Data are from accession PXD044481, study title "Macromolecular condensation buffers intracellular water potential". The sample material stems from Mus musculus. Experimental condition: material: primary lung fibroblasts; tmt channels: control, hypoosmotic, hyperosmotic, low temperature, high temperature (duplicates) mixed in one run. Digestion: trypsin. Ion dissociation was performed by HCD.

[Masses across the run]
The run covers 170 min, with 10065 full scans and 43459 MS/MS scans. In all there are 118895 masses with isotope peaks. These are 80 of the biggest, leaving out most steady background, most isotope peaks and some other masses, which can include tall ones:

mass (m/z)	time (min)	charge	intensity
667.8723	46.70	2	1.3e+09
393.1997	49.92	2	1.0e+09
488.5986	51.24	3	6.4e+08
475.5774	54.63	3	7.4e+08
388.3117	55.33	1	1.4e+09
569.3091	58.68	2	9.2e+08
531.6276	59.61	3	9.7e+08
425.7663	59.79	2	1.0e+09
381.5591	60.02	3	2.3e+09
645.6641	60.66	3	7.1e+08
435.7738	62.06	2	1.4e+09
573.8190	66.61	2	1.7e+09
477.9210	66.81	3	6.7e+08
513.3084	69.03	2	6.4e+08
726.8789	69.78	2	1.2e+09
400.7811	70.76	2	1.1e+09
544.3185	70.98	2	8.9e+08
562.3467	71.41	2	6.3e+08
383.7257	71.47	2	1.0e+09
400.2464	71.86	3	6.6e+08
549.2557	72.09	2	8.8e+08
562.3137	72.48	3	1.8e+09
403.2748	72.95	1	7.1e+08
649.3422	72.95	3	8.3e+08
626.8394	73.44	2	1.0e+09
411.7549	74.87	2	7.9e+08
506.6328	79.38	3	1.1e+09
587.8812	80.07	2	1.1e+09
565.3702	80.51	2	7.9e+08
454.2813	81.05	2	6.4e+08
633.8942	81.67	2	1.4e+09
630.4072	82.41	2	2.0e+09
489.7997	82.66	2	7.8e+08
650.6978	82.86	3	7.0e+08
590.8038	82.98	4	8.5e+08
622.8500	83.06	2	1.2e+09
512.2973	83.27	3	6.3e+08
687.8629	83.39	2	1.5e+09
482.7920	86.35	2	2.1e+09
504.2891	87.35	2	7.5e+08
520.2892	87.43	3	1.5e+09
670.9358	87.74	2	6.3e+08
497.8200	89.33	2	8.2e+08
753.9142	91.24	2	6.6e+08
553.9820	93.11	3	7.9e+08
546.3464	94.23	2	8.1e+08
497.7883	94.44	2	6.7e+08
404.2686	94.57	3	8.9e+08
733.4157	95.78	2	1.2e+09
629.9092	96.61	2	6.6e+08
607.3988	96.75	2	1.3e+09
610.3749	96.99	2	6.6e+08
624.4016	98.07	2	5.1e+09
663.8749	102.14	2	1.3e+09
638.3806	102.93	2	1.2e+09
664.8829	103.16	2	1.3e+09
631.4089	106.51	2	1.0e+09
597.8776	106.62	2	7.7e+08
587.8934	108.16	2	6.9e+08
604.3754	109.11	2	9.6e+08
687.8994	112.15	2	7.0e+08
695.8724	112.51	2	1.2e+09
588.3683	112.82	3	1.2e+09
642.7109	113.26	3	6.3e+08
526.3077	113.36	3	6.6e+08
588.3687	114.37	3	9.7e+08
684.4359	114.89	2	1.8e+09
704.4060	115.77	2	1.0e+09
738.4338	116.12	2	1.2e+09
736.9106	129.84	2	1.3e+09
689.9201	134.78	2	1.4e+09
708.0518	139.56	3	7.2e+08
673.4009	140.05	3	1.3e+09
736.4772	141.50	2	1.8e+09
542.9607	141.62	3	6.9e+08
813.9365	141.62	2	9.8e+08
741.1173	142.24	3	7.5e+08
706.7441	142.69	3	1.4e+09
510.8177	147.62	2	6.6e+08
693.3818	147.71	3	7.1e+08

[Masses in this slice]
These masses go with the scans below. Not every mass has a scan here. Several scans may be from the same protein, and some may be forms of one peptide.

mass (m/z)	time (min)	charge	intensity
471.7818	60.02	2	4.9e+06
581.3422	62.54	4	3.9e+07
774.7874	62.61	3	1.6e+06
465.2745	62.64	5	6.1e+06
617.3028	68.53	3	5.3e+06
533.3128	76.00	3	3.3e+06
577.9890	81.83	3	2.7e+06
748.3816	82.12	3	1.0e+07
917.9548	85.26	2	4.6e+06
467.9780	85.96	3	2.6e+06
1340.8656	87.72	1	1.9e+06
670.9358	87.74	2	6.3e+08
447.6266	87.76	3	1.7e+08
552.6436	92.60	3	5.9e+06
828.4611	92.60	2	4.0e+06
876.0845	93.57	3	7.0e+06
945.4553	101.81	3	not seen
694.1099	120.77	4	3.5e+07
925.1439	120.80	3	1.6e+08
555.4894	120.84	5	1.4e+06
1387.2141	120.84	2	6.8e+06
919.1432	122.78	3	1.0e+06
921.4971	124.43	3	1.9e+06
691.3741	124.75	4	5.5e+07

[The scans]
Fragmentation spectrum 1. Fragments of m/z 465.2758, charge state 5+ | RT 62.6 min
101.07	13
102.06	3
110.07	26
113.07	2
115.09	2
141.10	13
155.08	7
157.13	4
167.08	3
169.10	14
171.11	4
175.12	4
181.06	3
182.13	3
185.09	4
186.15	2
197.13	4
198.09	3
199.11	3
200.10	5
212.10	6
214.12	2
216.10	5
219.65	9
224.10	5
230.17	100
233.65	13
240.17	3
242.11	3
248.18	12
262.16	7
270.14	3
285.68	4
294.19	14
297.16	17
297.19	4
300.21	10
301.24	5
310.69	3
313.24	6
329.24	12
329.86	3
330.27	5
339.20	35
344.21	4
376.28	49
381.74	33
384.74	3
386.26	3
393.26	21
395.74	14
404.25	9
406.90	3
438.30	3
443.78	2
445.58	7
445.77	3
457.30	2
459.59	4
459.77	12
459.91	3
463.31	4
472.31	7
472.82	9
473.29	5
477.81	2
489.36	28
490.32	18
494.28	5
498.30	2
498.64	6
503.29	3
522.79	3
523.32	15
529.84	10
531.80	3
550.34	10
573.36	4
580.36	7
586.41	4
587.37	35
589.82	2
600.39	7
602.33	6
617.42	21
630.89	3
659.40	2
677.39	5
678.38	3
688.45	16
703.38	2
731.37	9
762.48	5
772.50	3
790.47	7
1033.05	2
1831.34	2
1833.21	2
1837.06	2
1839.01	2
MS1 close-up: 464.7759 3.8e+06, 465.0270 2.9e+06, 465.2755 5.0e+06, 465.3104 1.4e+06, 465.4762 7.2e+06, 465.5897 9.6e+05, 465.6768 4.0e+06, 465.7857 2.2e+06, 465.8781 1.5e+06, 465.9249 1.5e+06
Assigned peaks: 376.28 [y1 +K[+229.1629]] | 490.32 [y2 +N] | 587.37 [y3 +P] | 294.19 [y3^2] | 472.82 [y4^2 +K[+229.1629]] | 529.84 [y5^2 +N] | 580.36 [y6^2 +T] | 630.89 [y7^2 +T] | 659.40 [y8^2 +G] | 329.24 [b1 +[+229.1629]-V] | 233.65 [b2^2 +H] | 523.32 [b3 +G] | 262.16 [b3^2] | 310.69 [b4^2 +P] | 677.39 [b5 +G] | 339.20 [b5^2] | 790.47 [b6 +I] | 395.74 [b6^2] | 459.77 [b7^2 +Q] | 503.29 [b8^2 +S] | 531.80 [b9^2 +G] | 472.31 [y2-H2O] | 473.29 [y2-NH3] | 285.68 [y3-NH3^2] | 494.28 [b8-H2O^2] | 522.79 [b9-H2O^2] | 301.24 [a1] | 438.30 [a2] | 762.48 [a6] | 212.10 [internal GPG] | 573.36 [internal TNK[+229.1629]] | 101.07 [immonium Q] | 110.07 [immonium H] | 230.17 [cleaved tag]
Peptide candidates:
- [+229.1629]-VHGPGIQSGTTNK[+229.1629]PNK[+229.1629] [firm, 99%]

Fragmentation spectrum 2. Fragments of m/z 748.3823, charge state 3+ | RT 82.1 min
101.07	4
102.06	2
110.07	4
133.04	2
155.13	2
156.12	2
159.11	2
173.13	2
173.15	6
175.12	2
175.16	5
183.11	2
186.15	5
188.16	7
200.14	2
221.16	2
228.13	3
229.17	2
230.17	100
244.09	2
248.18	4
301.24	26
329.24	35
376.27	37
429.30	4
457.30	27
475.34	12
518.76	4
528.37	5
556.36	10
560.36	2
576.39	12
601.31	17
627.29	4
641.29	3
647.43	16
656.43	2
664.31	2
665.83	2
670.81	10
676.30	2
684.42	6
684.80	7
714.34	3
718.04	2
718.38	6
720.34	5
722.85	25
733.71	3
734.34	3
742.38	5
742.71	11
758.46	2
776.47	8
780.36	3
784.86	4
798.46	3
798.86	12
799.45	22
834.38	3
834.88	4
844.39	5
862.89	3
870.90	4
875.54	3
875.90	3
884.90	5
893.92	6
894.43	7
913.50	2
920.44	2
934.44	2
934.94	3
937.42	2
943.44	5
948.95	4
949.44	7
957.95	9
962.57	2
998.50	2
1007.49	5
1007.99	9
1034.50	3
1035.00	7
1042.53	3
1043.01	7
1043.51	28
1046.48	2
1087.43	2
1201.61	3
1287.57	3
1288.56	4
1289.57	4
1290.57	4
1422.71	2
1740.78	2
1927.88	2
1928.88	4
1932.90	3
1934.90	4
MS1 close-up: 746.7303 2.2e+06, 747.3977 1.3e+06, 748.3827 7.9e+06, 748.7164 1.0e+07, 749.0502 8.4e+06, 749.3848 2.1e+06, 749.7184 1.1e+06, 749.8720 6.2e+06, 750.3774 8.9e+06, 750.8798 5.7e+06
Assigned peaks: none made
Peptide candidates: unidentified

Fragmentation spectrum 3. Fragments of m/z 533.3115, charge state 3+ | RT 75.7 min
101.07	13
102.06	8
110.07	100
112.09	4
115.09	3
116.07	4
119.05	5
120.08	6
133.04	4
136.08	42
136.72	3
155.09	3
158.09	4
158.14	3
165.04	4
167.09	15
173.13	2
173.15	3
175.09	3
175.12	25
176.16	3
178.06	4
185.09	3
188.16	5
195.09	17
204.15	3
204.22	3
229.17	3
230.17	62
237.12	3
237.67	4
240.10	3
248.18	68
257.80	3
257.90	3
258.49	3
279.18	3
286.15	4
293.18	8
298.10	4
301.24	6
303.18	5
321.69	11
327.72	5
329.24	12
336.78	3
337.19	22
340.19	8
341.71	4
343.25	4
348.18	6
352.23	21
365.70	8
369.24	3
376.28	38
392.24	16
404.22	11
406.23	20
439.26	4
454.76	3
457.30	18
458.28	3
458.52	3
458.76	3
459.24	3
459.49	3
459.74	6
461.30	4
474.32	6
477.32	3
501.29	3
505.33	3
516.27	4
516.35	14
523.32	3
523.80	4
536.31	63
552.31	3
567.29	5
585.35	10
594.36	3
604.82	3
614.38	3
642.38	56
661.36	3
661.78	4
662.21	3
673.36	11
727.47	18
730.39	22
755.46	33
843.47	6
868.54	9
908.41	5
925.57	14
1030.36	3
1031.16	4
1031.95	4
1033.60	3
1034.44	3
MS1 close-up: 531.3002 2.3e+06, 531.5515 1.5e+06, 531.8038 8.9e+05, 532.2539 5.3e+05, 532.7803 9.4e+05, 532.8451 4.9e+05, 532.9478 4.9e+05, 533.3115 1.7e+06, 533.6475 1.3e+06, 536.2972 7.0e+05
Assigned peaks: 376.28 [y1 +K[+229.1629]] | 536.31 [y2 +C[+57.0215]] | 673.36 [y3 +H] | 337.19 [y3^2] | 730.39 [y4 +G] | 365.70 [y4^2] | 843.47 [y5 +L] | 329.24 [b1 +[+229.1629]-V] | 457.30 [b2 +Q] | 585.35 [b3 +Q] | 642.38 [b4 +G] | 755.46 [b5 +L] | 868.54 [b6 +L] | 925.57 [b7 +G] | 301.24 [a1] | 614.38 [a4] | 727.47 [a5] | 167.09 [internal GH-CO] | 195.09 [internal GH] | 298.10 [internal HC[+57.0215]] | 101.07 [immonium Q] | 110.07 [immonium H] | 133.04 [immonium C(cam)] | 230.17 [cleaved tag]
Peptide candidates:
- [+229.1629]-VQQGLLGHC[+57.0215]K[+229.1629] [firm, 99%]

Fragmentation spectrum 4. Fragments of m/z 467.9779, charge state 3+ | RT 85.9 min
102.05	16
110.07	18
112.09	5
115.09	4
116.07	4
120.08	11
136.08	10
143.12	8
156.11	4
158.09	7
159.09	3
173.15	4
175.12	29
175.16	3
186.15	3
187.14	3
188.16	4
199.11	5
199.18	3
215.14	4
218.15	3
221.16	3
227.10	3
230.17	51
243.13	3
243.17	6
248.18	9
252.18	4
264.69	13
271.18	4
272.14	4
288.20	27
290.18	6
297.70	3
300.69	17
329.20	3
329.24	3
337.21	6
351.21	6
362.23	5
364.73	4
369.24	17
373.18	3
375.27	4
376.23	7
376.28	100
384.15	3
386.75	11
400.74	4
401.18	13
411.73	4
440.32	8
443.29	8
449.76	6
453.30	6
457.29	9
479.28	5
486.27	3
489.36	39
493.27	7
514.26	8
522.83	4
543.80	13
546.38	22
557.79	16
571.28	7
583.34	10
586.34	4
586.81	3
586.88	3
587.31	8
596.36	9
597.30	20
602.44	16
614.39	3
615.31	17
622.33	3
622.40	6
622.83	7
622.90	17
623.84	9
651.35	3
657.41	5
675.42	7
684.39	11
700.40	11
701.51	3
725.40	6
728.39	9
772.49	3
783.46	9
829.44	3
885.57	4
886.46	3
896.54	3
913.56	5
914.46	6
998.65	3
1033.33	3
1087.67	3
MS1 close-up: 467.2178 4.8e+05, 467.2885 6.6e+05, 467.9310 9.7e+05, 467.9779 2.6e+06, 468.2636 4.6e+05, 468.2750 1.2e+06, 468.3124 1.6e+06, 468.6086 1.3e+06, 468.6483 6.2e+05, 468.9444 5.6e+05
Assigned peaks: 376.28 [y1 +K[+229.1629]] | 489.36 [y2 +L] | 602.44 [y3 +L] | 701.51 [y4 +V] | 329.24 [b1 +[+229.1629]-V] | 243.17 [b2^2 +R] | 300.69 [b3^2 +D] | 351.21 [b4^2 +T] | 400.74 [b5^2 +V] | 913.56 [b6 +L] | 457.29 [b6^2] | 583.34 [b3-NH3] | 684.39 [b4-NH3] | 783.46 [b5-NH3] | 896.54 [b6-NH3] | 885.57 [a6] | 373.18 [internal RDT] | 112.09 [immonium R-NH3] | 230.17 [cleaved tag]
Peptide candidates:
- [+229.1629]-VRDTVLLK[+229.1629] [firm, 99%]

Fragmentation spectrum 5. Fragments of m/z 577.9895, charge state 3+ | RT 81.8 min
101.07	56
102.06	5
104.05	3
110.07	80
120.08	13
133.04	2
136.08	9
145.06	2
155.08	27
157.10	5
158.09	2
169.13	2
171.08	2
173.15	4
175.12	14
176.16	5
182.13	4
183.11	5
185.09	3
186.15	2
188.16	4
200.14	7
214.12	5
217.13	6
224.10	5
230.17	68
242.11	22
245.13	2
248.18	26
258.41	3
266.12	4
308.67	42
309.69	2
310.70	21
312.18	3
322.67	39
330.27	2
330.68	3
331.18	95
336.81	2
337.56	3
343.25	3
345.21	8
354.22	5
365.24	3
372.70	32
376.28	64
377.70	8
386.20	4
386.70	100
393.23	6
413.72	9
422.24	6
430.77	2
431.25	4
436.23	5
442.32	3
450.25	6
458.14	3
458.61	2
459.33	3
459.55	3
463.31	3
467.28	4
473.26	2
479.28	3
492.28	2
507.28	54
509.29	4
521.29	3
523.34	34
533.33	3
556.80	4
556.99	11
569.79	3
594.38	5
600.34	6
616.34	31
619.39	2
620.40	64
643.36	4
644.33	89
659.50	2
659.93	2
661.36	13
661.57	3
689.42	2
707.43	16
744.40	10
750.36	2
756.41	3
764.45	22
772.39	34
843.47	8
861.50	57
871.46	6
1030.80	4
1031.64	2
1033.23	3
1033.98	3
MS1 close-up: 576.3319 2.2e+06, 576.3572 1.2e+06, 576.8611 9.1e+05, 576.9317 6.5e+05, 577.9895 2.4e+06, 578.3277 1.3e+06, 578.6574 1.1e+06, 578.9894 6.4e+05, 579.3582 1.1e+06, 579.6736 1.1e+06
Assigned peaks: 376.28 [y1 +K[+229.1629]] | 523.34 [y2 +F] | 620.40 [y3 +P] | 310.70 [y3^2] | 707.43 [y4 +S] | 354.22 [y4^2] | 764.45 [y5 +G] | 861.50 [y6 +P] | 431.25 [y6^2] | 393.23 [b1 +[+229.1629]-Y] | 450.25 [b2 +G] | 507.28 [b3 +G] | 644.33 [b4 +H] | 322.67 [b4^2] | 772.39 [b5 +Q] | 386.70 [b5^2] | 871.46 [b6 +V] | 436.23 [b6^2] | 689.42 [y4-H2O] | 345.21 [y4-H2O^2] | 661.36 [y11-H2O^2] | 377.70 [b5-H2O^2] | 365.24 [a1] | 479.28 [a3] | 616.34 [a4] | 744.40 [a5] | 843.47 [a6] | 145.06 [internal GS] | 155.08 [internal PG] | 157.10 [internal SP-CO] | 185.09 [internal SP] | 217.13 [internal PF-CO] | 224.10 [internal PGS-H2O] | 242.11 [internal PGS] | 245.13 [internal PF] | 266.12 [internal HQ] | 101.07 [immonium Q] | 110.07 [immonium H] | 120.08 [immonium F] | 136.08 [immonium Y] | 230.17 [cleaved tag]
Peptide candidates:
- [+229.1629]-YGGHQVPGSPFK[+229.1629] [firm, 99%]

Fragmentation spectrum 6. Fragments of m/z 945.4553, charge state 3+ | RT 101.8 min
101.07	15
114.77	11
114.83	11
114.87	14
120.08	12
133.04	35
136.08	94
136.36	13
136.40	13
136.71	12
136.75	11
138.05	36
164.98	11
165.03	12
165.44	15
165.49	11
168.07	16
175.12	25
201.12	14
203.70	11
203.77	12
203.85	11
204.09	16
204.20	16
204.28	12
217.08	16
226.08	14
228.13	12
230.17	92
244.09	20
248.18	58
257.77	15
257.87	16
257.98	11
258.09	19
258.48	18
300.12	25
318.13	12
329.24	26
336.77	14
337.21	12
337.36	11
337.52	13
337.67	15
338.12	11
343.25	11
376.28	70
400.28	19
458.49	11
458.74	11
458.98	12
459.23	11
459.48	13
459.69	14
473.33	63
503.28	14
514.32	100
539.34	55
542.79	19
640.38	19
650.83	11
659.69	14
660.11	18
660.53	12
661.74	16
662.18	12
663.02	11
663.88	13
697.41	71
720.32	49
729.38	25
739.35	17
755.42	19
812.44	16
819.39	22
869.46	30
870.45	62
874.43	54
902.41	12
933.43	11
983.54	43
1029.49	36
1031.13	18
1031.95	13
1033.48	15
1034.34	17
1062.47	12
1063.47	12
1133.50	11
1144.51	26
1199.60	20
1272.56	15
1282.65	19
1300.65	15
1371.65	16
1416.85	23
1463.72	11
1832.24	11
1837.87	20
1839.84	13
Assigned peaks: 376.28 [y1 +K[+229.1629]] | 539.34 [y2 +Y] | 640.38 [y3 +T] | 697.41 [y4 +G] | 812.44 [y5 +D] | 869.46 [y6 +G] | 1029.49 [y7 +C[+57.0215]] | 1144.51 [y8 +D] | 1272.56 [y9 +Q] | 1371.65 [y10 +V] | 329.24 [b1 +[+229.1629]-V] | 400.28 [b2 +A] | 514.32 [b3 +N] | 755.42 [b6 +PSG] | 870.45 [b7 +N[+0.9840]] | 983.54 [b8 +L] | 1199.60 [b10 +TD] | 1300.65 [b11 +T] | 1463.72 [b12 +Y] | 1031.95 [y16-NH3^2] | 1282.65 [b11-H2O] | 300.12 [internal TDT-H2O] | 318.13 [internal TDT] | 101.07 [immonium Q] | 133.04 [immonium C(cam)] | 136.08 [immonium Y] | 230.17 [cleaved tag]
Peptide candidates:
- [+229.1629]-VANPSGN[+0.9840]LTDTYVQDC[+57.0215]GDGTYK[+229.1629] [firm, 99%]

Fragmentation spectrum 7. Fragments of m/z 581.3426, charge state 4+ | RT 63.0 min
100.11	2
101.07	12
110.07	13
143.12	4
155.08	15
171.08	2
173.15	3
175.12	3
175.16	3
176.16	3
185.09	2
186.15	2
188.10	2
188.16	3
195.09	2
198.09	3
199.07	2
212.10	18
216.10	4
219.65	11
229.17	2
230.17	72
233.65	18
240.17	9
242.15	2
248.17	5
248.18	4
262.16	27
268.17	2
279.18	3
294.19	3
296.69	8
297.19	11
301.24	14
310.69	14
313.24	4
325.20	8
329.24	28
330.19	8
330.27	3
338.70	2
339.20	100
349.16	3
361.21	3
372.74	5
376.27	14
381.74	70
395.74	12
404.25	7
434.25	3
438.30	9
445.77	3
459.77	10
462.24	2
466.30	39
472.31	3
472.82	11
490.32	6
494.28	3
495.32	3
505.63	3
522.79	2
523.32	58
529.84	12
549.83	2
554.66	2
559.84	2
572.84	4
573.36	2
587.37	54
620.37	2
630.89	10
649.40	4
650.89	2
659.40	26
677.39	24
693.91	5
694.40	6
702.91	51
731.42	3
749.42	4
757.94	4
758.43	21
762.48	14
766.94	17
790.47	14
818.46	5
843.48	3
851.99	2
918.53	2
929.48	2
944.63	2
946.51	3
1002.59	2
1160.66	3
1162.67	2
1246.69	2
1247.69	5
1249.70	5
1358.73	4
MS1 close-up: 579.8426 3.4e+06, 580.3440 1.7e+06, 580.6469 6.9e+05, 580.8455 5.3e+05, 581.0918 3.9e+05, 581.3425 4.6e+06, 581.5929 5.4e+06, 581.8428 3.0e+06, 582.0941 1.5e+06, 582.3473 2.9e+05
Same neutral mass as scan 1, at another charge and at about the same time. The peaks in common include that scan's y1, y2, y3, y3^2, y4^2, y5^2, y7^2 and y8^2.
Assigned peaks: 376.27 [y1 +K[+229.1629]] | 490.32 [y2 +N] | 587.37 [y3 +P] | 294.19 [y3^2] | 944.63 [y4 +K[+229.1629]] | 472.82 [y4^2] | 529.84 [y5^2 +N] | 630.89 [y7^2 +TT] | 659.40 [y8^2 +G] | 702.91 [y9^2 +S] | 766.94 [y10^2 +Q] | 851.99 [y12^2 +GI] | 329.24 [b1 +[+229.1629]-V] | 466.30 [b2 +H] | 233.65 [b2^2] | 523.32 [b3 +G] | 262.16 [b3^2] | 620.37 [b4 +P] | 310.69 [b4^2] | 677.39 [b5 +G] | 339.20 [b5^2] | 790.47 [b6 +I] | 395.74 [b6^2] | 918.53 [b7 +Q] | 459.77 [b7^2] | 472.31 [y2-H2O] | 650.89 [y8-NH3^2] | 693.91 [y9-H2O^2] | 694.40 [y9-NH3^2] | 757.94 [y10-H2O^2] | 758.43 [y10-NH3^2] | 843.48 [y12-NH3^2] | 330.19 [b5-H2O^2] | 494.28 [b8-H2O^2] | 522.79 [b9-H2O^2] | 301.24 [a1] | 438.30 [a2] | 495.32 [a3] | 649.40 [a5] | 762.48 [a6] | 155.08 [internal GP] | 188.10 [internal QS-CO] | 195.09 [internal HG] | 198.09 [internal QS-H2O] | 212.10 [internal PN] | 216.10 [internal QS] | 242.15 [internal IQ] | 268.17 [internal PGI] | 349.16 [internal HGPG] | 573.36 [internal TNK[+229.1629]] | 101.07 [immonium Q] | 110.07 [immonium H] | 230.17 [cleaved tag]
Peptide candidates:
- [+229.1629]-VHGPGIQSGTTNK[+229.1629]PNK[+229.1629] [firm, 99%]

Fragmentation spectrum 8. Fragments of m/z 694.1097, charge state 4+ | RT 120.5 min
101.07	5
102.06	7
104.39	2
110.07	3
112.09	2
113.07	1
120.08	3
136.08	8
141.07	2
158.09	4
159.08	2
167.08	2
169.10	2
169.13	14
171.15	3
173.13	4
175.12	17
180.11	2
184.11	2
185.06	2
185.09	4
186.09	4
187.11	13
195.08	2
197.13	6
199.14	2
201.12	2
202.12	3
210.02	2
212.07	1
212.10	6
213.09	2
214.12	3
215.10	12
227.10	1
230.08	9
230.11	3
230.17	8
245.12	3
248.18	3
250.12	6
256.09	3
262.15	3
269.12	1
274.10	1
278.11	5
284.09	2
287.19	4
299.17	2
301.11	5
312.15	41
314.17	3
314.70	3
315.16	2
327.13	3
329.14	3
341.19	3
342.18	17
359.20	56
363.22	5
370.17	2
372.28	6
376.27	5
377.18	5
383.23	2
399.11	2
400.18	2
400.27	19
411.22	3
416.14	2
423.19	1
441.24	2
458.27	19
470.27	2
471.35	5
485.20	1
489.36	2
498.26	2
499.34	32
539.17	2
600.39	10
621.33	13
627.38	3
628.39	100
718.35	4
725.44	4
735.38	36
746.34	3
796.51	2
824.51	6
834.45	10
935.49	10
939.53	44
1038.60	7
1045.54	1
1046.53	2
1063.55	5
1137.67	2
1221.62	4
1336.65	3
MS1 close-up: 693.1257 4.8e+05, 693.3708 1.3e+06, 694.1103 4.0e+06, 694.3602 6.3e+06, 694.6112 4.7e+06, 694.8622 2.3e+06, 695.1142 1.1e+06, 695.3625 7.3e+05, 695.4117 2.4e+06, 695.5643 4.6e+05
Assigned peaks: 175.12 [y1 +R] | 262.15 [y2 +S] | 359.20 [y3 +P] | 180.11 [y3^2] | 458.27 [y4 +V] | 621.33 [y5 +Y] | 735.38 [y6 +N] | 834.45 [y7 +V] | 935.49 [y8 +T] | 1063.55 [y9 +Q] | 1221.62 [y11 +GT] | 1336.65 [y12 +D] | 287.19 [b1 +[+229.1629]-G] | 400.27 [b2 +L] | 499.34 [b3 +V] | 628.39 [b4 +E] | 725.44 [b5 +P] | 824.51 [b6 +V] | 939.53 [b7 +D] | 1038.60 [b8 +V] | 1137.67 [b9 +V] | 158.09 [y1-NH3] | 245.12 [y2-NH3] | 341.19 [y3-H2O] | 342.18 [y3-NH3] | 441.24 [y4-NH3] | 718.35 [y6-NH3] | 1045.54 [y9-H2O] | 1046.53 [y9-NH3] | 372.28 [a2] | 471.35 [a3] | 600.39 [a4] | 796.51 [a6] | 141.07 [internal GT-H2O] | 159.08 [internal GT] | 167.08 [internal PS-H2O] | 169.13 [internal PV-CO] | 171.15 [internal VV-CO] | 173.13 [internal TV-CO] | 185.09 [internal PS] | 186.09 [internal NA] | 187.11 [internal VD-CO] | 197.13 [internal PV] | 199.14 [internal VV] | 201.12 [internal TV] | 202.12 [internal TQ-CO] | 212.10 [internal TQ-H2O] | 214.12 [internal VN] | 215.10 [internal VD] | 227.10 [internal EP] | 230.08 [internal DN] | 230.11 [internal TQ] | 250.12 [internal NY-CO] | 256.09 [internal DGT-H2O] | 274.10 [internal DGT] | 278.11 [internal NY] | 301.11 [internal DNA] | 312.15 [internal PVD] | 314.17 [internal VDV] | 315.16 [internal TVN] | 329.14 [internal VDN] | 377.18 [internal VNY] | 400.18 [internal VDNA] | 411.22 [internal PVDV] | 416.14 [internal DNAD] | 101.07 [immonium Q] | 102.06 [immonium E] | 112.09 [immonium R-NH3] | 136.08 [immonium Y] | 230.17 [cleaved tag]
Peptide candidates:
- [+229.1629]-GLVEPVDVVDNADGTQTVNYVPSR [firm, 99%]

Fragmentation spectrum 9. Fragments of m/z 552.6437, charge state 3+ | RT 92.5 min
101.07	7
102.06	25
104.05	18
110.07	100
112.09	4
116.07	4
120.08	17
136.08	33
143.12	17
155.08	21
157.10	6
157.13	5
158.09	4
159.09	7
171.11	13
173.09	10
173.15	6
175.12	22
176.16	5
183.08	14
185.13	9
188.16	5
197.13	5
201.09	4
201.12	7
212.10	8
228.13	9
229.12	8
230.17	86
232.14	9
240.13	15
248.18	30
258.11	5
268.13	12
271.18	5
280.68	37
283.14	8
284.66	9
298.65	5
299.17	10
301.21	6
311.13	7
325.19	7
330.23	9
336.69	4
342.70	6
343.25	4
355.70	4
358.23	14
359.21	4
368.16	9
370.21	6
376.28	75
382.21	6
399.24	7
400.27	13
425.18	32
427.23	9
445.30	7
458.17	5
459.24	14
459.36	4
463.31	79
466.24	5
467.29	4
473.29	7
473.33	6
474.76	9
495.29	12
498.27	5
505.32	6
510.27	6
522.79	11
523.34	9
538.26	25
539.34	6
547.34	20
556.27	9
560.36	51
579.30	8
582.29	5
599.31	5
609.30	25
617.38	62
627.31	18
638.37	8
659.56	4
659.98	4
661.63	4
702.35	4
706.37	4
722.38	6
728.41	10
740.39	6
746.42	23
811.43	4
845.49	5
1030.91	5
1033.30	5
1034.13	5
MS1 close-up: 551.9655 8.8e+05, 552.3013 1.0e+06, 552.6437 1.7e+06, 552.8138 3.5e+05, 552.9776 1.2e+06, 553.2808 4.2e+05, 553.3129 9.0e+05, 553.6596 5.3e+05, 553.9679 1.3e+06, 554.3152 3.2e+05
Assigned peaks: 376.28 [y1 +K[+229.1629]] | 463.31 [y2 +S] | 560.36 [y3 +P] | 280.68 [y3^2] | 617.38 [y4 +G] | 746.42 [y5 +E] | 845.49 [y6 +V] | 201.09 [b2 +EA] | 258.11 [b3 +G] | 556.27 [b7] | 627.31 [b8 +A] | 740.39 [b9 +I] | 811.43 [b10 +A] | 445.30 [y2-H2O] | 183.08 [b2-H2O] | 311.13 [b4-H2O] | 368.16 [b5-H2O] | 425.18 [b6-H2O] | 538.26 [b7-H2O] | 609.30 [b8-H2O] | 722.38 [b9-H2O] | 102.06 [a1] | 173.09 [a2] | 599.31 [a8] | 143.12 [internal GL-CO] | 155.08 [internal GP] | 157.13 [internal LA-CO] | 171.11 [internal GL] | 185.13 [internal LA] | 201.12 [internal VE-CO] | 228.13 [internal GGL] | 229.12 [internal VE] | 299.17 [internal AGGL] | 230.17 [cleaved tag]
Peptide candidates:
- EAGAGGLAIAVEGPSK[+229.1629] [firm, 99%]

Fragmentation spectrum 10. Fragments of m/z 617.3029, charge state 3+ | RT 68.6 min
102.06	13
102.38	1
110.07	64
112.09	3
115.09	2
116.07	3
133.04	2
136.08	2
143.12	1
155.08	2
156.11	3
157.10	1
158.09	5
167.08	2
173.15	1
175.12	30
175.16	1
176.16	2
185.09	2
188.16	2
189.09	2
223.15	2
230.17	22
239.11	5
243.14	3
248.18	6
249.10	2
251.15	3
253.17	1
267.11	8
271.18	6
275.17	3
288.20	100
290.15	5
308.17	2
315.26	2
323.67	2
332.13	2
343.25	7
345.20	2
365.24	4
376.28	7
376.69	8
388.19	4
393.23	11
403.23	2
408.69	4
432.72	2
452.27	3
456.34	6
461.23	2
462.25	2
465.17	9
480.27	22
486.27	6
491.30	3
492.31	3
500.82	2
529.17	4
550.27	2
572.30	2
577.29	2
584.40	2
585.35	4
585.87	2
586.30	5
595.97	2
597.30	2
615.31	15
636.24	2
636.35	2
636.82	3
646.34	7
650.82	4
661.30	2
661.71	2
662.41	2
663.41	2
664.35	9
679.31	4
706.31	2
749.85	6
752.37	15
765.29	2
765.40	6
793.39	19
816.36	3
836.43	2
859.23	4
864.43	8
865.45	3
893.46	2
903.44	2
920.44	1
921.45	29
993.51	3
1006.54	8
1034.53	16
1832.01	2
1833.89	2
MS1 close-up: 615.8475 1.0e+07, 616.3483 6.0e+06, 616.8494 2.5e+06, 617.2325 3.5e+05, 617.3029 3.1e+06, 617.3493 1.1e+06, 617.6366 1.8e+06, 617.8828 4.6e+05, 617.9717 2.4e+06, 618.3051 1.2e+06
Assigned peaks: 175.12 [y1 +R] | 288.20 [y2 +I] | 403.23 [y3 +D] | 550.27 [y4 +M[+15.9949]] | 679.31 [y5 +E] | 816.36 [y6 +H] | 408.69 [y6^2] | 393.23 [b1 +[+229.1629]-Y] | 480.27 [b2 +S] | 664.35 [b4 +PS] | 793.39 [b5 +E] | 864.43 [b6 +A] | 921.45 [b7 +G] | 1034.53 [b8 +L] | 586.30 [b9^2 +H] | 650.82 [b10^2 +E] | 158.09 [y1-NH3] | 271.18 [y2-NH3] | 486.27 [y4-CH4SO] | 615.31 [y5-CH4SO] | 661.30 [y5-H2O] | 752.37 [y6-CH4SO] | 376.69 [y6-CH4SO^2] | 865.45 [y7-CH4SO] | 993.51 [y9-CH4SO] | 462.25 [b2-H2O] | 646.34 [b4-H2O] | 903.44 [b7-H2O] | 577.29 [b9-H2O^2] | 365.24 [a1] | 452.27 [a2] | 636.35 [a4] | 765.40 [a5] | 836.43 [a6] | 893.46 [a7] | 1006.54 [a8] | 595.97 [parent-CH4SO^3] | 157.10 [internal SP-CO] | 167.08 [internal SP-H2O] | 185.09 [internal SP] | 223.15 [internal LH-CO] | 239.11 [internal HE-CO] | 249.10 [internal HE-H2O] | 251.15 [internal LH] | 267.11 [internal HE] | 308.17 [internal GLH] | 529.17 [internal HEM[+15.9949]D] | 102.06 [immonium E] | 110.07 [immonium H] | 112.09 [immonium R-NH3] | 136.08 [immonium Y] | 230.17 [cleaved tag]
Peptide candidates:
- [+229.1629]-YSPSEAGLHEM[+15.9949]DIR [firm, 99%]

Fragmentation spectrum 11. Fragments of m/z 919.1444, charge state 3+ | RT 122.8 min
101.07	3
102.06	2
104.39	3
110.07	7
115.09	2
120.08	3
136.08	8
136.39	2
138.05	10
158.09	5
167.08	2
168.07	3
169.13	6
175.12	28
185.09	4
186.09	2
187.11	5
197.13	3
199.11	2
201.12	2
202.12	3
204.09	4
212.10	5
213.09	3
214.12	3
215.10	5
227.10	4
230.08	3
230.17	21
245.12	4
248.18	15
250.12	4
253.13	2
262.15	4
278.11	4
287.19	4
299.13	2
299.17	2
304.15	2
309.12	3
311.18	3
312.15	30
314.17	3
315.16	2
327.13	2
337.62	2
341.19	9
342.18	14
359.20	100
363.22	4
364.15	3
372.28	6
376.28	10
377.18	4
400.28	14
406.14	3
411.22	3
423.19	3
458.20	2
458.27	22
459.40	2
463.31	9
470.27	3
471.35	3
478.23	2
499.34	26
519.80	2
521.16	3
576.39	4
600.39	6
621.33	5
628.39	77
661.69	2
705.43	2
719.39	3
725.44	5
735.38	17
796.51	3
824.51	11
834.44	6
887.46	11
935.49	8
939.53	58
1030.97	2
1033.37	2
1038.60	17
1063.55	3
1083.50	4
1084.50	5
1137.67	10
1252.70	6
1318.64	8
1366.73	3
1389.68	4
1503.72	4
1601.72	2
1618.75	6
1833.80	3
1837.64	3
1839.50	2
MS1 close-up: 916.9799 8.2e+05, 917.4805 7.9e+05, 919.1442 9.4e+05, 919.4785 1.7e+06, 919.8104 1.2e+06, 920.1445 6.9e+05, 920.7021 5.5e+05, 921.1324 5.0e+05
Compared with scan 8, the neutral mass is about 18.00 Da lighter. The peaks in common include scan 8's y2, y3, y4, y5, y6, y7, y8 and y9. Shifted by that mass: scan 8's y12 to 1318.64.
Assigned peaks: 175.12 [y1 +R] | 262.15 [y2 +S] | 359.20 [y3 +P] | 458.27 [y4 +V] | 621.33 [y5 +Y] | 735.38 [y6 +N] | 834.44 [y7 +V] | 935.49 [y8 +T] | 1063.55 [y9 +Q] | 1318.64 [y12 +D[-18.0106]GT] | 1389.68 [y13 +A] | 1503.72 [y14 +N] | 1618.75 [y15 +D] | 287.19 [b1 +[+229.1629]-G] | 400.28 [b2 +L] | 499.34 [b3 +V] | 628.39 [b4 +E] | 725.44 [b5 +P] | 824.51 [b6 +V] | 939.53 [b7 +D] | 1038.60 [b8 +V] | 1137.67 [b9 +V] | 1252.70 [b10 +D] | 1366.73 [b11 +N] | 158.09 [y1-NH3] | 245.12 [y2-NH3] | 341.19 [y3-H2O] | 342.18 [y3-NH3] | 1601.72 [y15-NH3] | 372.28 [a2] | 471.35 [a3] | 600.39 [a4] | 796.51 [a6] | 167.08 [internal PS-H2O] | 169.13 [internal PV-CO] | 185.09 [internal PS] | 186.09 [internal NA] | 187.11 [internal VD-CO] | 197.13 [internal PV] | 199.11 [internal EP-CO] | 201.12 [internal TV] | 214.12 [internal VN] | 215.10 [internal VD] | 227.10 [internal EP] | 230.08 [internal DN] | 250.12 [internal NY-CO] | 278.11 [internal NY] | 312.15 [internal PVD] | 314.17 [internal VDV] | 315.16 [internal TVN] | 327.13 [internal AD[-18.0106]GT] | 377.18 [internal VNY] | 411.22 [internal PVDV] | 478.23 [internal TVNY] | 101.07 [immonium Q] | 102.06 [immonium E] | 136.08 [immonium Y] | 230.17 [cleaved tag]
Peptide candidates:
- [+229.1629]-GLVEPVDVVDNAD[-18.0106]GTQTVNYVPSR [fair, 75%]
- [+229.1629]-GLVEPVDVVDNADGT[-18.0106]QTVNYVPSR [speculative, 15%]

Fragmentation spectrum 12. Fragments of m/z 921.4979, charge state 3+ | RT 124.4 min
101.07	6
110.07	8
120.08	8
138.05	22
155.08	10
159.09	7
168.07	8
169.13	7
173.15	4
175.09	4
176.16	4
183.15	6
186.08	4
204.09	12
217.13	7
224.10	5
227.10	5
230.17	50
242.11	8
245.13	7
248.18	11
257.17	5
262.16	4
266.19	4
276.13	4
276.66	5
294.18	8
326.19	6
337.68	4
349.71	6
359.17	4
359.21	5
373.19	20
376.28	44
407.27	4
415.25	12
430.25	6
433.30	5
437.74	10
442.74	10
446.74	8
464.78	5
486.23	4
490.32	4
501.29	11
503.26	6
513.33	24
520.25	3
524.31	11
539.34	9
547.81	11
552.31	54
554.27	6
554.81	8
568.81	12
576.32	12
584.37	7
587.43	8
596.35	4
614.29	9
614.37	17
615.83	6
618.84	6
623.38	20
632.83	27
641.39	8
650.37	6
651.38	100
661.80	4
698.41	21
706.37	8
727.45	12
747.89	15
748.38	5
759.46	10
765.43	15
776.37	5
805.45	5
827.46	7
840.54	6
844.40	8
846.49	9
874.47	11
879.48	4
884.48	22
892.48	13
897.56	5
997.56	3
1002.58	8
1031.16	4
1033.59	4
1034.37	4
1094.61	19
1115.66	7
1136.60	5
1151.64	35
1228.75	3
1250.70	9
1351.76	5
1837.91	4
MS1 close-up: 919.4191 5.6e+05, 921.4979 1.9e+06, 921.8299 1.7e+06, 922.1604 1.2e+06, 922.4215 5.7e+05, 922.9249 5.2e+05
Assigned peaks: 376.28 [y1 +K[+229.1629]] | 513.33 [y2 +H] | 257.17 [y2^2] | 584.37 [y3 +A] | 641.39 [y4 +G] | 698.41 [y5 +G] | 349.71 [y5^2] | 827.46 [y6 +E] | 884.48 [y7 +G] | 442.74 [y7^2] | 997.56 [y8 +L] | 1094.61 [y9 +P] | 547.81 [y9^2] | 1151.64 [y10 +G] | 576.32 [y10^2] | 1250.70 [y11 +V] | 1351.76 [y12 +T] | 415.25 [b2 +[+229.1629]-GQ] | 552.31 [b3 +H] | 276.66 [b3^2] | 651.38 [b4 +V] | 326.19 [b4^2] | 805.45 [b6 +PG] | 892.48 [b7 +S] | 446.74 [b7^2] | 1136.60 [b9 +PF] | 568.81 [b9^2] | 632.83 [b10^2 +Q] | 706.37 [b11^2 +F] | 623.38 [y4-H2O] | 874.47 [b7-H2O] | 437.74 [b7-H2O^2] | 747.89 [b12-H2O^2] | 748.38 [b12-NH3^2] | 524.31 [a3] | 155.08 [internal PG] | 217.13 [internal PF-CO] | 224.10 [internal PGS-H2O] | 242.11 [internal PGS] | 245.13 [internal PF] | 276.13 [internal FQ] | 373.19 [internal PFQ] | 486.23 [internal PGSPF] | 520.25 [internal PFQF] | 614.29 [internal PGSPFQ] | 101.07 [immonium Q] | 110.07 [immonium H] | 120.08 [immonium F] | 230.17 [cleaved tag]
Peptide candidates:
- [+229.1629]-GQHVPGSPFQFTVGPLGEGGAHK[+229.1629] [firm, 99%]

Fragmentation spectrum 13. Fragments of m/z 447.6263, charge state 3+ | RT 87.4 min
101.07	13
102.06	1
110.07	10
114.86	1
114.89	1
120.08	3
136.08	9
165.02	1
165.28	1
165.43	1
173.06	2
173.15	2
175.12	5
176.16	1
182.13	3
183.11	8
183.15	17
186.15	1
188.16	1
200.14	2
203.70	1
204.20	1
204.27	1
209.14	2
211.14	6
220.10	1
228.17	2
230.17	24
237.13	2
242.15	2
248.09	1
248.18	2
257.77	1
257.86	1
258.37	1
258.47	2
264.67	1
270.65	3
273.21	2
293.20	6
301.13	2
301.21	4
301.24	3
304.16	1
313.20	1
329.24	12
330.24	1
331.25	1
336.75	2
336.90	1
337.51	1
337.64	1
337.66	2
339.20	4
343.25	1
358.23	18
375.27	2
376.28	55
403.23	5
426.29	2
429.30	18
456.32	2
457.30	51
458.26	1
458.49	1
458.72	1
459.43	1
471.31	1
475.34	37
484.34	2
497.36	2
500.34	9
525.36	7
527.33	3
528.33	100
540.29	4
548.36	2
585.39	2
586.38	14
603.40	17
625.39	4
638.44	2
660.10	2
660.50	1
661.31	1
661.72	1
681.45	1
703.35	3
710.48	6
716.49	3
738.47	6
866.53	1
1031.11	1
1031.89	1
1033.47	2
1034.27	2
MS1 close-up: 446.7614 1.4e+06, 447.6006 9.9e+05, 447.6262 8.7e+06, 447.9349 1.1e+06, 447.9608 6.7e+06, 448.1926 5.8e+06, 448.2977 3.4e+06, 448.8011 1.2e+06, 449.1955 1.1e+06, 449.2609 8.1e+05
Assigned peaks: 376.28 [y1 +K[+229.1629]] | 475.34 [y2 +V] | 603.40 [y3 +Q] | 716.49 [y4 +L] | 301.21 [b1 +[+229.1629]-A] | 358.23 [b2 +G] | 457.30 [b3 +V] | 528.33 [b4 +A] | 625.39 [b5 +P] | 738.47 [b6 +L] | 866.53 [b7 +Q] | 585.39 [y3-H2O] | 586.38 [y3-NH3] | 273.21 [a1] | 330.24 [a2] | 429.30 [a3] | 500.34 [a4] | 710.48 [a6] | 183.15 [internal PL-CO] | 211.14 [internal PL] | 242.15 [internal LQ] | 339.20 [internal PLQ] | 101.07 [immonium Q] | 230.17 [cleaved tag]
Peptide candidates:
- [+229.1629]-AGVAPLQVK[+229.1629] [firm, 99%]
Probably co-isolated: [+229.1629]-VPVLYHVER, charge 3, m/z 447.60; its peaks: 175.12 [y1] | 304.16 [y2] | 403.23 [y3] | 426.29 [b2] | 525.36 [b3] | 540.29 [y4] | 638.44 [b4] | 703.35 [y5]

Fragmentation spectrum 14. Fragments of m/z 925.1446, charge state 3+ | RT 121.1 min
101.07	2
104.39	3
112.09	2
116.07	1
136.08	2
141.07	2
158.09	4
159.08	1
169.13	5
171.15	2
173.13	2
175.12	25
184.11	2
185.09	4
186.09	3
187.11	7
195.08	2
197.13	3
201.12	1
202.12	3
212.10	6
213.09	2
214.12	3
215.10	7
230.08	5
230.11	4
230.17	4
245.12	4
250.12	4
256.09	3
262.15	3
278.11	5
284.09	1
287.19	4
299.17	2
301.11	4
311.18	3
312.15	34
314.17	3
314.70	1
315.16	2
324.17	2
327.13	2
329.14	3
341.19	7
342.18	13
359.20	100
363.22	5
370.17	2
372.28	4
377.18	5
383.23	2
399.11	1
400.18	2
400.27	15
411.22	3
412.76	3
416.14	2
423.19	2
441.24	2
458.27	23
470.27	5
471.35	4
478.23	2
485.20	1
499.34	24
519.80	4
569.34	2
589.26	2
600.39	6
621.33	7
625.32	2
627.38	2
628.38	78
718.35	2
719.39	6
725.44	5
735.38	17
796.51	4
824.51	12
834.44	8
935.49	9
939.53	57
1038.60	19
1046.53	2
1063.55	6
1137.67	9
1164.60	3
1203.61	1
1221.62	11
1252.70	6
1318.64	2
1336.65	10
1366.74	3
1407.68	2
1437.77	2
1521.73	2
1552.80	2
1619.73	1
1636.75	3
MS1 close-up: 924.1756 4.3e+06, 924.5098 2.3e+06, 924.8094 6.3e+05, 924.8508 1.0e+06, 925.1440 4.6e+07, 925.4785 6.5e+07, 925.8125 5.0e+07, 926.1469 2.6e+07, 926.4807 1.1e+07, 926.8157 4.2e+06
Same neutral mass as scan 8, at another charge. The peaks in common include scan 8's y4, y5, y6, y7, y8, y9, y11 and y12.
Assigned peaks: 175.12 [y1 +R] | 262.15 [y2 +S] | 359.20 [y3 +P] | 458.27 [y4 +V] | 621.33 [y5 +Y] | 735.38 [y6 +N] | 834.44 [y7 +V] | 935.49 [y8 +T] | 1063.55 [y9 +Q] | 1164.60 [y10 +T] | 1221.62 [y11 +G] | 1336.65 [y12 +D] | 1407.68 [y13 +A] | 1521.73 [y14 +N] | 1636.75 [y15 +D] | 287.19 [b1 +[+229.1629]-G] | 400.27 [b2 +L] | 499.34 [b3 +V] | 628.38 [b4 +E] | 725.44 [b5 +P] | 824.51 [b6 +V] | 939.53 [b7 +D] | 1038.60 [b8 +V] | 1137.67 [b9 +V] | 1252.70 [b10 +D] | 1366.74 [b11 +N] | 1437.77 [b12 +A] | 1552.80 [b13 +D] | 158.09 [y1-NH3] | 245.12 [y2-NH3] | 341.19 [y3-H2O] | 342.18 [y3-NH3] | 441.24 [y4-NH3] | 718.35 [y6-NH3] | 1046.53 [y9-NH3] | 1203.61 [y11-H2O] | 1318.64 [y12-H2O] | 1619.73 [y15-NH3] | 372.28 [a2] | 471.35 [a3] | 600.39 [a4] | 796.51 [a6] | 141.07 [internal GT-H2O] | 159.08 [internal GT] | 169.13 [internal PV-CO] | 173.13 [internal TV-CO] | 185.09 [internal PS] | 186.09 [internal NA] | 187.11 [internal VD-CO] | 197.13 [internal PV] | 201.12 [internal TV] | 202.12 [internal TQ-CO] | 212.10 [internal TQ-H2O] | 214.12 [internal VN] | 215.10 [internal VD] | 230.08 [internal DN] | 230.11 [internal TQ] | 250.12 [internal NY-CO] | 278.11 [internal NY] | 301.11 [internal DNA] | 312.15 [internal PVD] | 314.17 [internal VDV] | 315.16 [internal TVN] | 329.14 [internal VDN] | 377.18 [internal VNY] | 400.18 [internal VDNA] | 411.22 [internal PVDV] | 416.14 [internal DNAD] | 478.23 [internal TVNY] | 625.32 [internal PVDVVD] | 101.07 [immonium Q] | 112.09 [immonium R-NH3] | 136.08 [immonium Y] | 230.17 [cleaved tag]
Peptide candidates:
- [+229.1629]-GLVEPVDVVDNADGTQTVNYVPSR [firm, 99%]

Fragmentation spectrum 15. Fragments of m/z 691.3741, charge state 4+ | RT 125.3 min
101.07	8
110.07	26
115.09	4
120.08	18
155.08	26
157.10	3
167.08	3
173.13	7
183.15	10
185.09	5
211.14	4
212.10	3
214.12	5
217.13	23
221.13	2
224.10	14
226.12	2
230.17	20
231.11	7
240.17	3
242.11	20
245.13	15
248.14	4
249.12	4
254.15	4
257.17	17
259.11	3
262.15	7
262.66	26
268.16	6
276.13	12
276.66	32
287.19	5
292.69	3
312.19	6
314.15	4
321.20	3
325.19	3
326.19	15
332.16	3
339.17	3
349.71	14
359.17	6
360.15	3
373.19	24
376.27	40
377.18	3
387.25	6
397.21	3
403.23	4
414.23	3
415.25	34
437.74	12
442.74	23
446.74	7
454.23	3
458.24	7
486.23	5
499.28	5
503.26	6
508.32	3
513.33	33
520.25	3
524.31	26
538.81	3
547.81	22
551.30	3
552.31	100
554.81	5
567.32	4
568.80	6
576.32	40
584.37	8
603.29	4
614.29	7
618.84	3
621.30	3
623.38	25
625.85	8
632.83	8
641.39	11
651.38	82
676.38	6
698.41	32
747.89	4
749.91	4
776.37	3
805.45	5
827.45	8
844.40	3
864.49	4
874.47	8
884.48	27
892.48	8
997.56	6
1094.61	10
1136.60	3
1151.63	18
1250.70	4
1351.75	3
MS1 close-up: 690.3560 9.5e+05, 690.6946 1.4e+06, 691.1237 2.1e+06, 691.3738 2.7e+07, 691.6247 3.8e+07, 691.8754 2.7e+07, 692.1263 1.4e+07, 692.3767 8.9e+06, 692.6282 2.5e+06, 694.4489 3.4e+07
Same neutral mass as scan 12, in a different charge state. The peaks in common include scan 12's y7^2, y8, y9, y9^2, y10, y10^2, y11 and y12.
Assigned peaks: 376.27 [y1 +K[+229.1629]] | 513.33 [y2 +H] | 257.17 [y2^2] | 584.37 [y3 +A] | 292.69 [y3^2] | 641.39 [y4 +G] | 321.20 [y4^2] | 698.41 [y5 +G] | 349.71 [y5^2] | 827.45 [y6 +E] | 414.23 [y6^2] | 884.48 [y7 +G] | 442.74 [y7^2] | 997.56 [y8 +L] | 499.28 [y8^2] | 1094.61 [y9 +P] | 547.81 [y9^2] | 1151.63 [y10 +G] | 576.32 [y10^2] | 1250.70 [y11 +V] | 625.85 [y11^2] | 1351.75 [y12 +T] | 676.38 [y12^2] | 749.91 [y13^2 +F] | 287.19 [b1 +[+229.1629]-G] | 415.25 [b2 +Q] | 552.31 [b3 +H] | 276.66 [b3^2] | 651.38 [b4 +V] | 326.19 [b4^2] | 805.45 [b6 +PG] | 403.23 [b6^2] | 892.48 [b7 +S] | 446.74 [b7^2] | 1136.60 [b9 +PF] | 568.80 [b9^2] | 632.83 [b10^2 +Q] | 623.38 [y4-H2O] | 538.81 [y9-H2O^2] | 567.32 [y10-H2O^2] | 874.47 [b7-H2O] | 437.74 [b7-H2O^2] | 747.89 [b12-H2O^2] | 387.25 [a2] | 524.31 [a3] | 864.49 [a7] | 155.08 [internal PG] | 157.10 [internal VG] | 167.08 [internal SP-H2O] | 183.15 [internal PL-CO] | 185.09 [internal SP] | 211.14 [internal PL] | 217.13 [internal PF-CO] | 221.13 [internal FT-CO] | 224.10 [internal PGS-H2O] | 231.11 [internal FT-H2O] | 242.11 [internal PGS] | 245.13 [internal PF] | 248.14 [internal FQ-CO] | 249.12 [internal FT] | 254.15 [internal VPG] | 268.16 [internal GPL] | 276.13 [internal FQ] | 314.15 [internal SPF-H2O] | 325.19 [internal GPLG] | 332.16 [internal SPF] | 339.17 [internal PGSP] | 359.17 [internal QFT-H2O] | 373.19 [internal PFQ] | 377.18 [internal QFT] | 397.21 [internal PLGE] | 454.23 [internal PLGEG] | 486.23 [internal PGSPF] | 520.25 [internal PFQF] | 614.29 [internal PGSPFQ] | 621.30 [internal PFQFT] | 101.07 [immonium Q] | 110.07 [immonium H] | 120.08 [immonium F] | 230.17 [cleaved tag]
Peptide candidates:
- [+229.1629]-GQHVPGSPFQFTVGPLGEGGAHK[+229.1629] [firm, 99%]

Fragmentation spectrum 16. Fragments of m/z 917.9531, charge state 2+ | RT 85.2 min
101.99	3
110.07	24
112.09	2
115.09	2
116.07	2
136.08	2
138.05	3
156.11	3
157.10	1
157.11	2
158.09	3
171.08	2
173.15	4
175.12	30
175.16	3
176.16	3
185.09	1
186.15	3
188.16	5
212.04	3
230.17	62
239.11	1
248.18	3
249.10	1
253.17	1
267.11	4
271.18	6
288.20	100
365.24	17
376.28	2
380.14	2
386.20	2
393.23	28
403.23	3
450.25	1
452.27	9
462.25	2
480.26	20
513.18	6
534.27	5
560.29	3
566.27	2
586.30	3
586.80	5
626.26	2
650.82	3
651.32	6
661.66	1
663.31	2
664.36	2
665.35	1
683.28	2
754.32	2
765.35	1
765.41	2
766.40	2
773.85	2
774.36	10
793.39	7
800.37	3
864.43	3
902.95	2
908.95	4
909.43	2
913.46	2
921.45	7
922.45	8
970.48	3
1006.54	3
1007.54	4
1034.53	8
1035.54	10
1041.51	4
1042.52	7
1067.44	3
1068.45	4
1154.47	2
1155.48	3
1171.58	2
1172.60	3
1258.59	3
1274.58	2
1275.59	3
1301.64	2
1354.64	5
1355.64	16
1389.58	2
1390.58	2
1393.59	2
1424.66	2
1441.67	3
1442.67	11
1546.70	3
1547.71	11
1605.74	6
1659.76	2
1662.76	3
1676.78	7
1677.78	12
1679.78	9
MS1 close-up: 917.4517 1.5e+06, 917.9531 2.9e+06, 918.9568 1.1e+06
Assigned peaks: 175.12 [y1 +R] | 288.20 [y2 +I] | 403.23 [y3 +D] | 534.27 [y4 +M] | 663.31 [y5 +E] | 800.37 [y6 +H] | 913.46 [y7 +L] | 970.48 [y8 +G] | 1041.51 [y9 +A] | 1354.64 [y12 +PSE] | 1441.67 [y13 +S] | 393.23 [b1 +[+229.1629]-Y] | 480.26 [b2 +S] | 664.36 [b4 +PS] | 793.39 [b5 +E] | 864.43 [b6 +A] | 921.45 [b7 +G] | 1034.53 [b8 +L] | 586.30 [b9^2 +H] | 650.82 [b10^2 +E] | 1546.70 [b12 +MD] | 773.85 [b12^2] | 157.11 [y1-H2O] | 158.09 [y1-NH3] | 271.18 [y2-NH3] | 386.20 [y3-NH3] | 462.25 [b2-H2O] | 365.24 [a1] | 452.27 [a2] | 1006.54 [a8] | 908.95 [parent-NH3^2] | 157.10 [internal SP-CO] | 185.09 [internal SP] | 239.11 [internal HE-CO] | 249.10 [internal HE-H2O] | 267.11 [internal HE] | 513.18 [internal HEMD] | 110.07 [immonium H] | 112.09 [immonium R-NH3] | 136.08 [immonium Y] | 230.17 [cleaved tag] | 586.80 [b9^2+i] | 651.32 [b10^2+i] | 774.36 [b12^2+i] | 922.45 [b7+i] | 1007.54 [a8+i] | 1035.54 [b8+i] | 1042.52 [y9+i] | 1355.64 [y12+i] | 1442.67 [y13+i] | 1547.71 [b12+i]
Peptide candidates:
- [+229.1629]-YSPSEAGLHEMDIR picked at isotope +1 [firm, 99%]

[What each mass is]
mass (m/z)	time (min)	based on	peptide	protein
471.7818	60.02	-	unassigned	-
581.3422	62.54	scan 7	[+229.1629]-VHGPGIQSGTTNK[+229.1629]PNK[+229.1629]	Flna
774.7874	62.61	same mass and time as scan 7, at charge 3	[+229.1629]-VHGPGIQSGTTNK[+229.1629]PNK[+229.1629]	Flna
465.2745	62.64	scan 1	[+229.1629]-VHGPGIQSGTTNK[+229.1629]PNK[+229.1629]	Flna
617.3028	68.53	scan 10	[+229.1629]-YSPSEAGLHEM[+15.9949]DIR	Flna
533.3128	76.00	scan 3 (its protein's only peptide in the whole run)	[+229.1629]-VQQGLLGHC[+57.0215]K[+229.1629]	Arhgef28 (rests on one peptide)
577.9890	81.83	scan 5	[+229.1629]-YGGHQVPGSPFK[+229.1629]	Flna
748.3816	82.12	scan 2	unassigned	-
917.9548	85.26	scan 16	[+229.1629]-YSPSEAGLHEMDIR picked at isotope +1	Flna
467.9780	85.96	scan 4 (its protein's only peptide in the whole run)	[+229.1629]-VRDTVLLK[+229.1629]	Bahd1 (rests on one peptide)
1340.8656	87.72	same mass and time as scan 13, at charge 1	[+229.1629]-AGVAPLQVK[+229.1629]	Flna
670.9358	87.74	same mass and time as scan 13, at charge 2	[+229.1629]-AGVAPLQVK[+229.1629]	Flna
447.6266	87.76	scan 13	[+229.1629]-AGVAPLQVK[+229.1629]	Flna
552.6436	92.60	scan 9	EAGAGGLAIAVEGPSK[+229.1629]	Flna
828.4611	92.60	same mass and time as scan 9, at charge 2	EAGAGGLAIAVEGPSK[+229.1629]	Flna
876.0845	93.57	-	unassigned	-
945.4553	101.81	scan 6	[+229.1629]-VANPSGN[+0.9840]LTDTYVQDC[+57.0215]GDGTYK[+229.1629]	Flna
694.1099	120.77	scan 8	[+229.1629]-GLVEPVDVVDNADGTQTVNYVPSR	Flna
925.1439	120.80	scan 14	[+229.1629]-GLVEPVDVVDNADGTQTVNYVPSR	Flna
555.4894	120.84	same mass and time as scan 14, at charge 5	[+229.1629]-GLVEPVDVVDNADGTQTVNYVPSR	Flna
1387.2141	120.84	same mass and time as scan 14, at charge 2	[+229.1629]-GLVEPVDVVDNADGTQTVNYVPSR	Flna
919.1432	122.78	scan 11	[+229.1629]-GLVEPVDVVDNAD[-18.0106]GTQTVNYVPSR (site uncertain)	Flna
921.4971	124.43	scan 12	[+229.1629]-GQHVPGSPFQFTVGPLGEGGAHK[+229.1629]	Flna (or a close relative)
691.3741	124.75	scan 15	[+229.1629]-GQHVPGSPFQFTVGPLGEGGAHK[+229.1629]	Flna (or a close relative)

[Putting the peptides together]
- Scans 1, 5, 6, 7, 8, 9, 10, 11, 12, 13, 14, 15 and 16: 8 peptides of Filamin-A (Flna, Q8BTM8). These scans cover residues 1297-1318, 1360-1375, 1428-1439, 1478-1486, 1492-1515, 1832-1845, 2218-2240 and 2265-2280 of its 2647 residues. 1 of the peptides could also come from a close relative.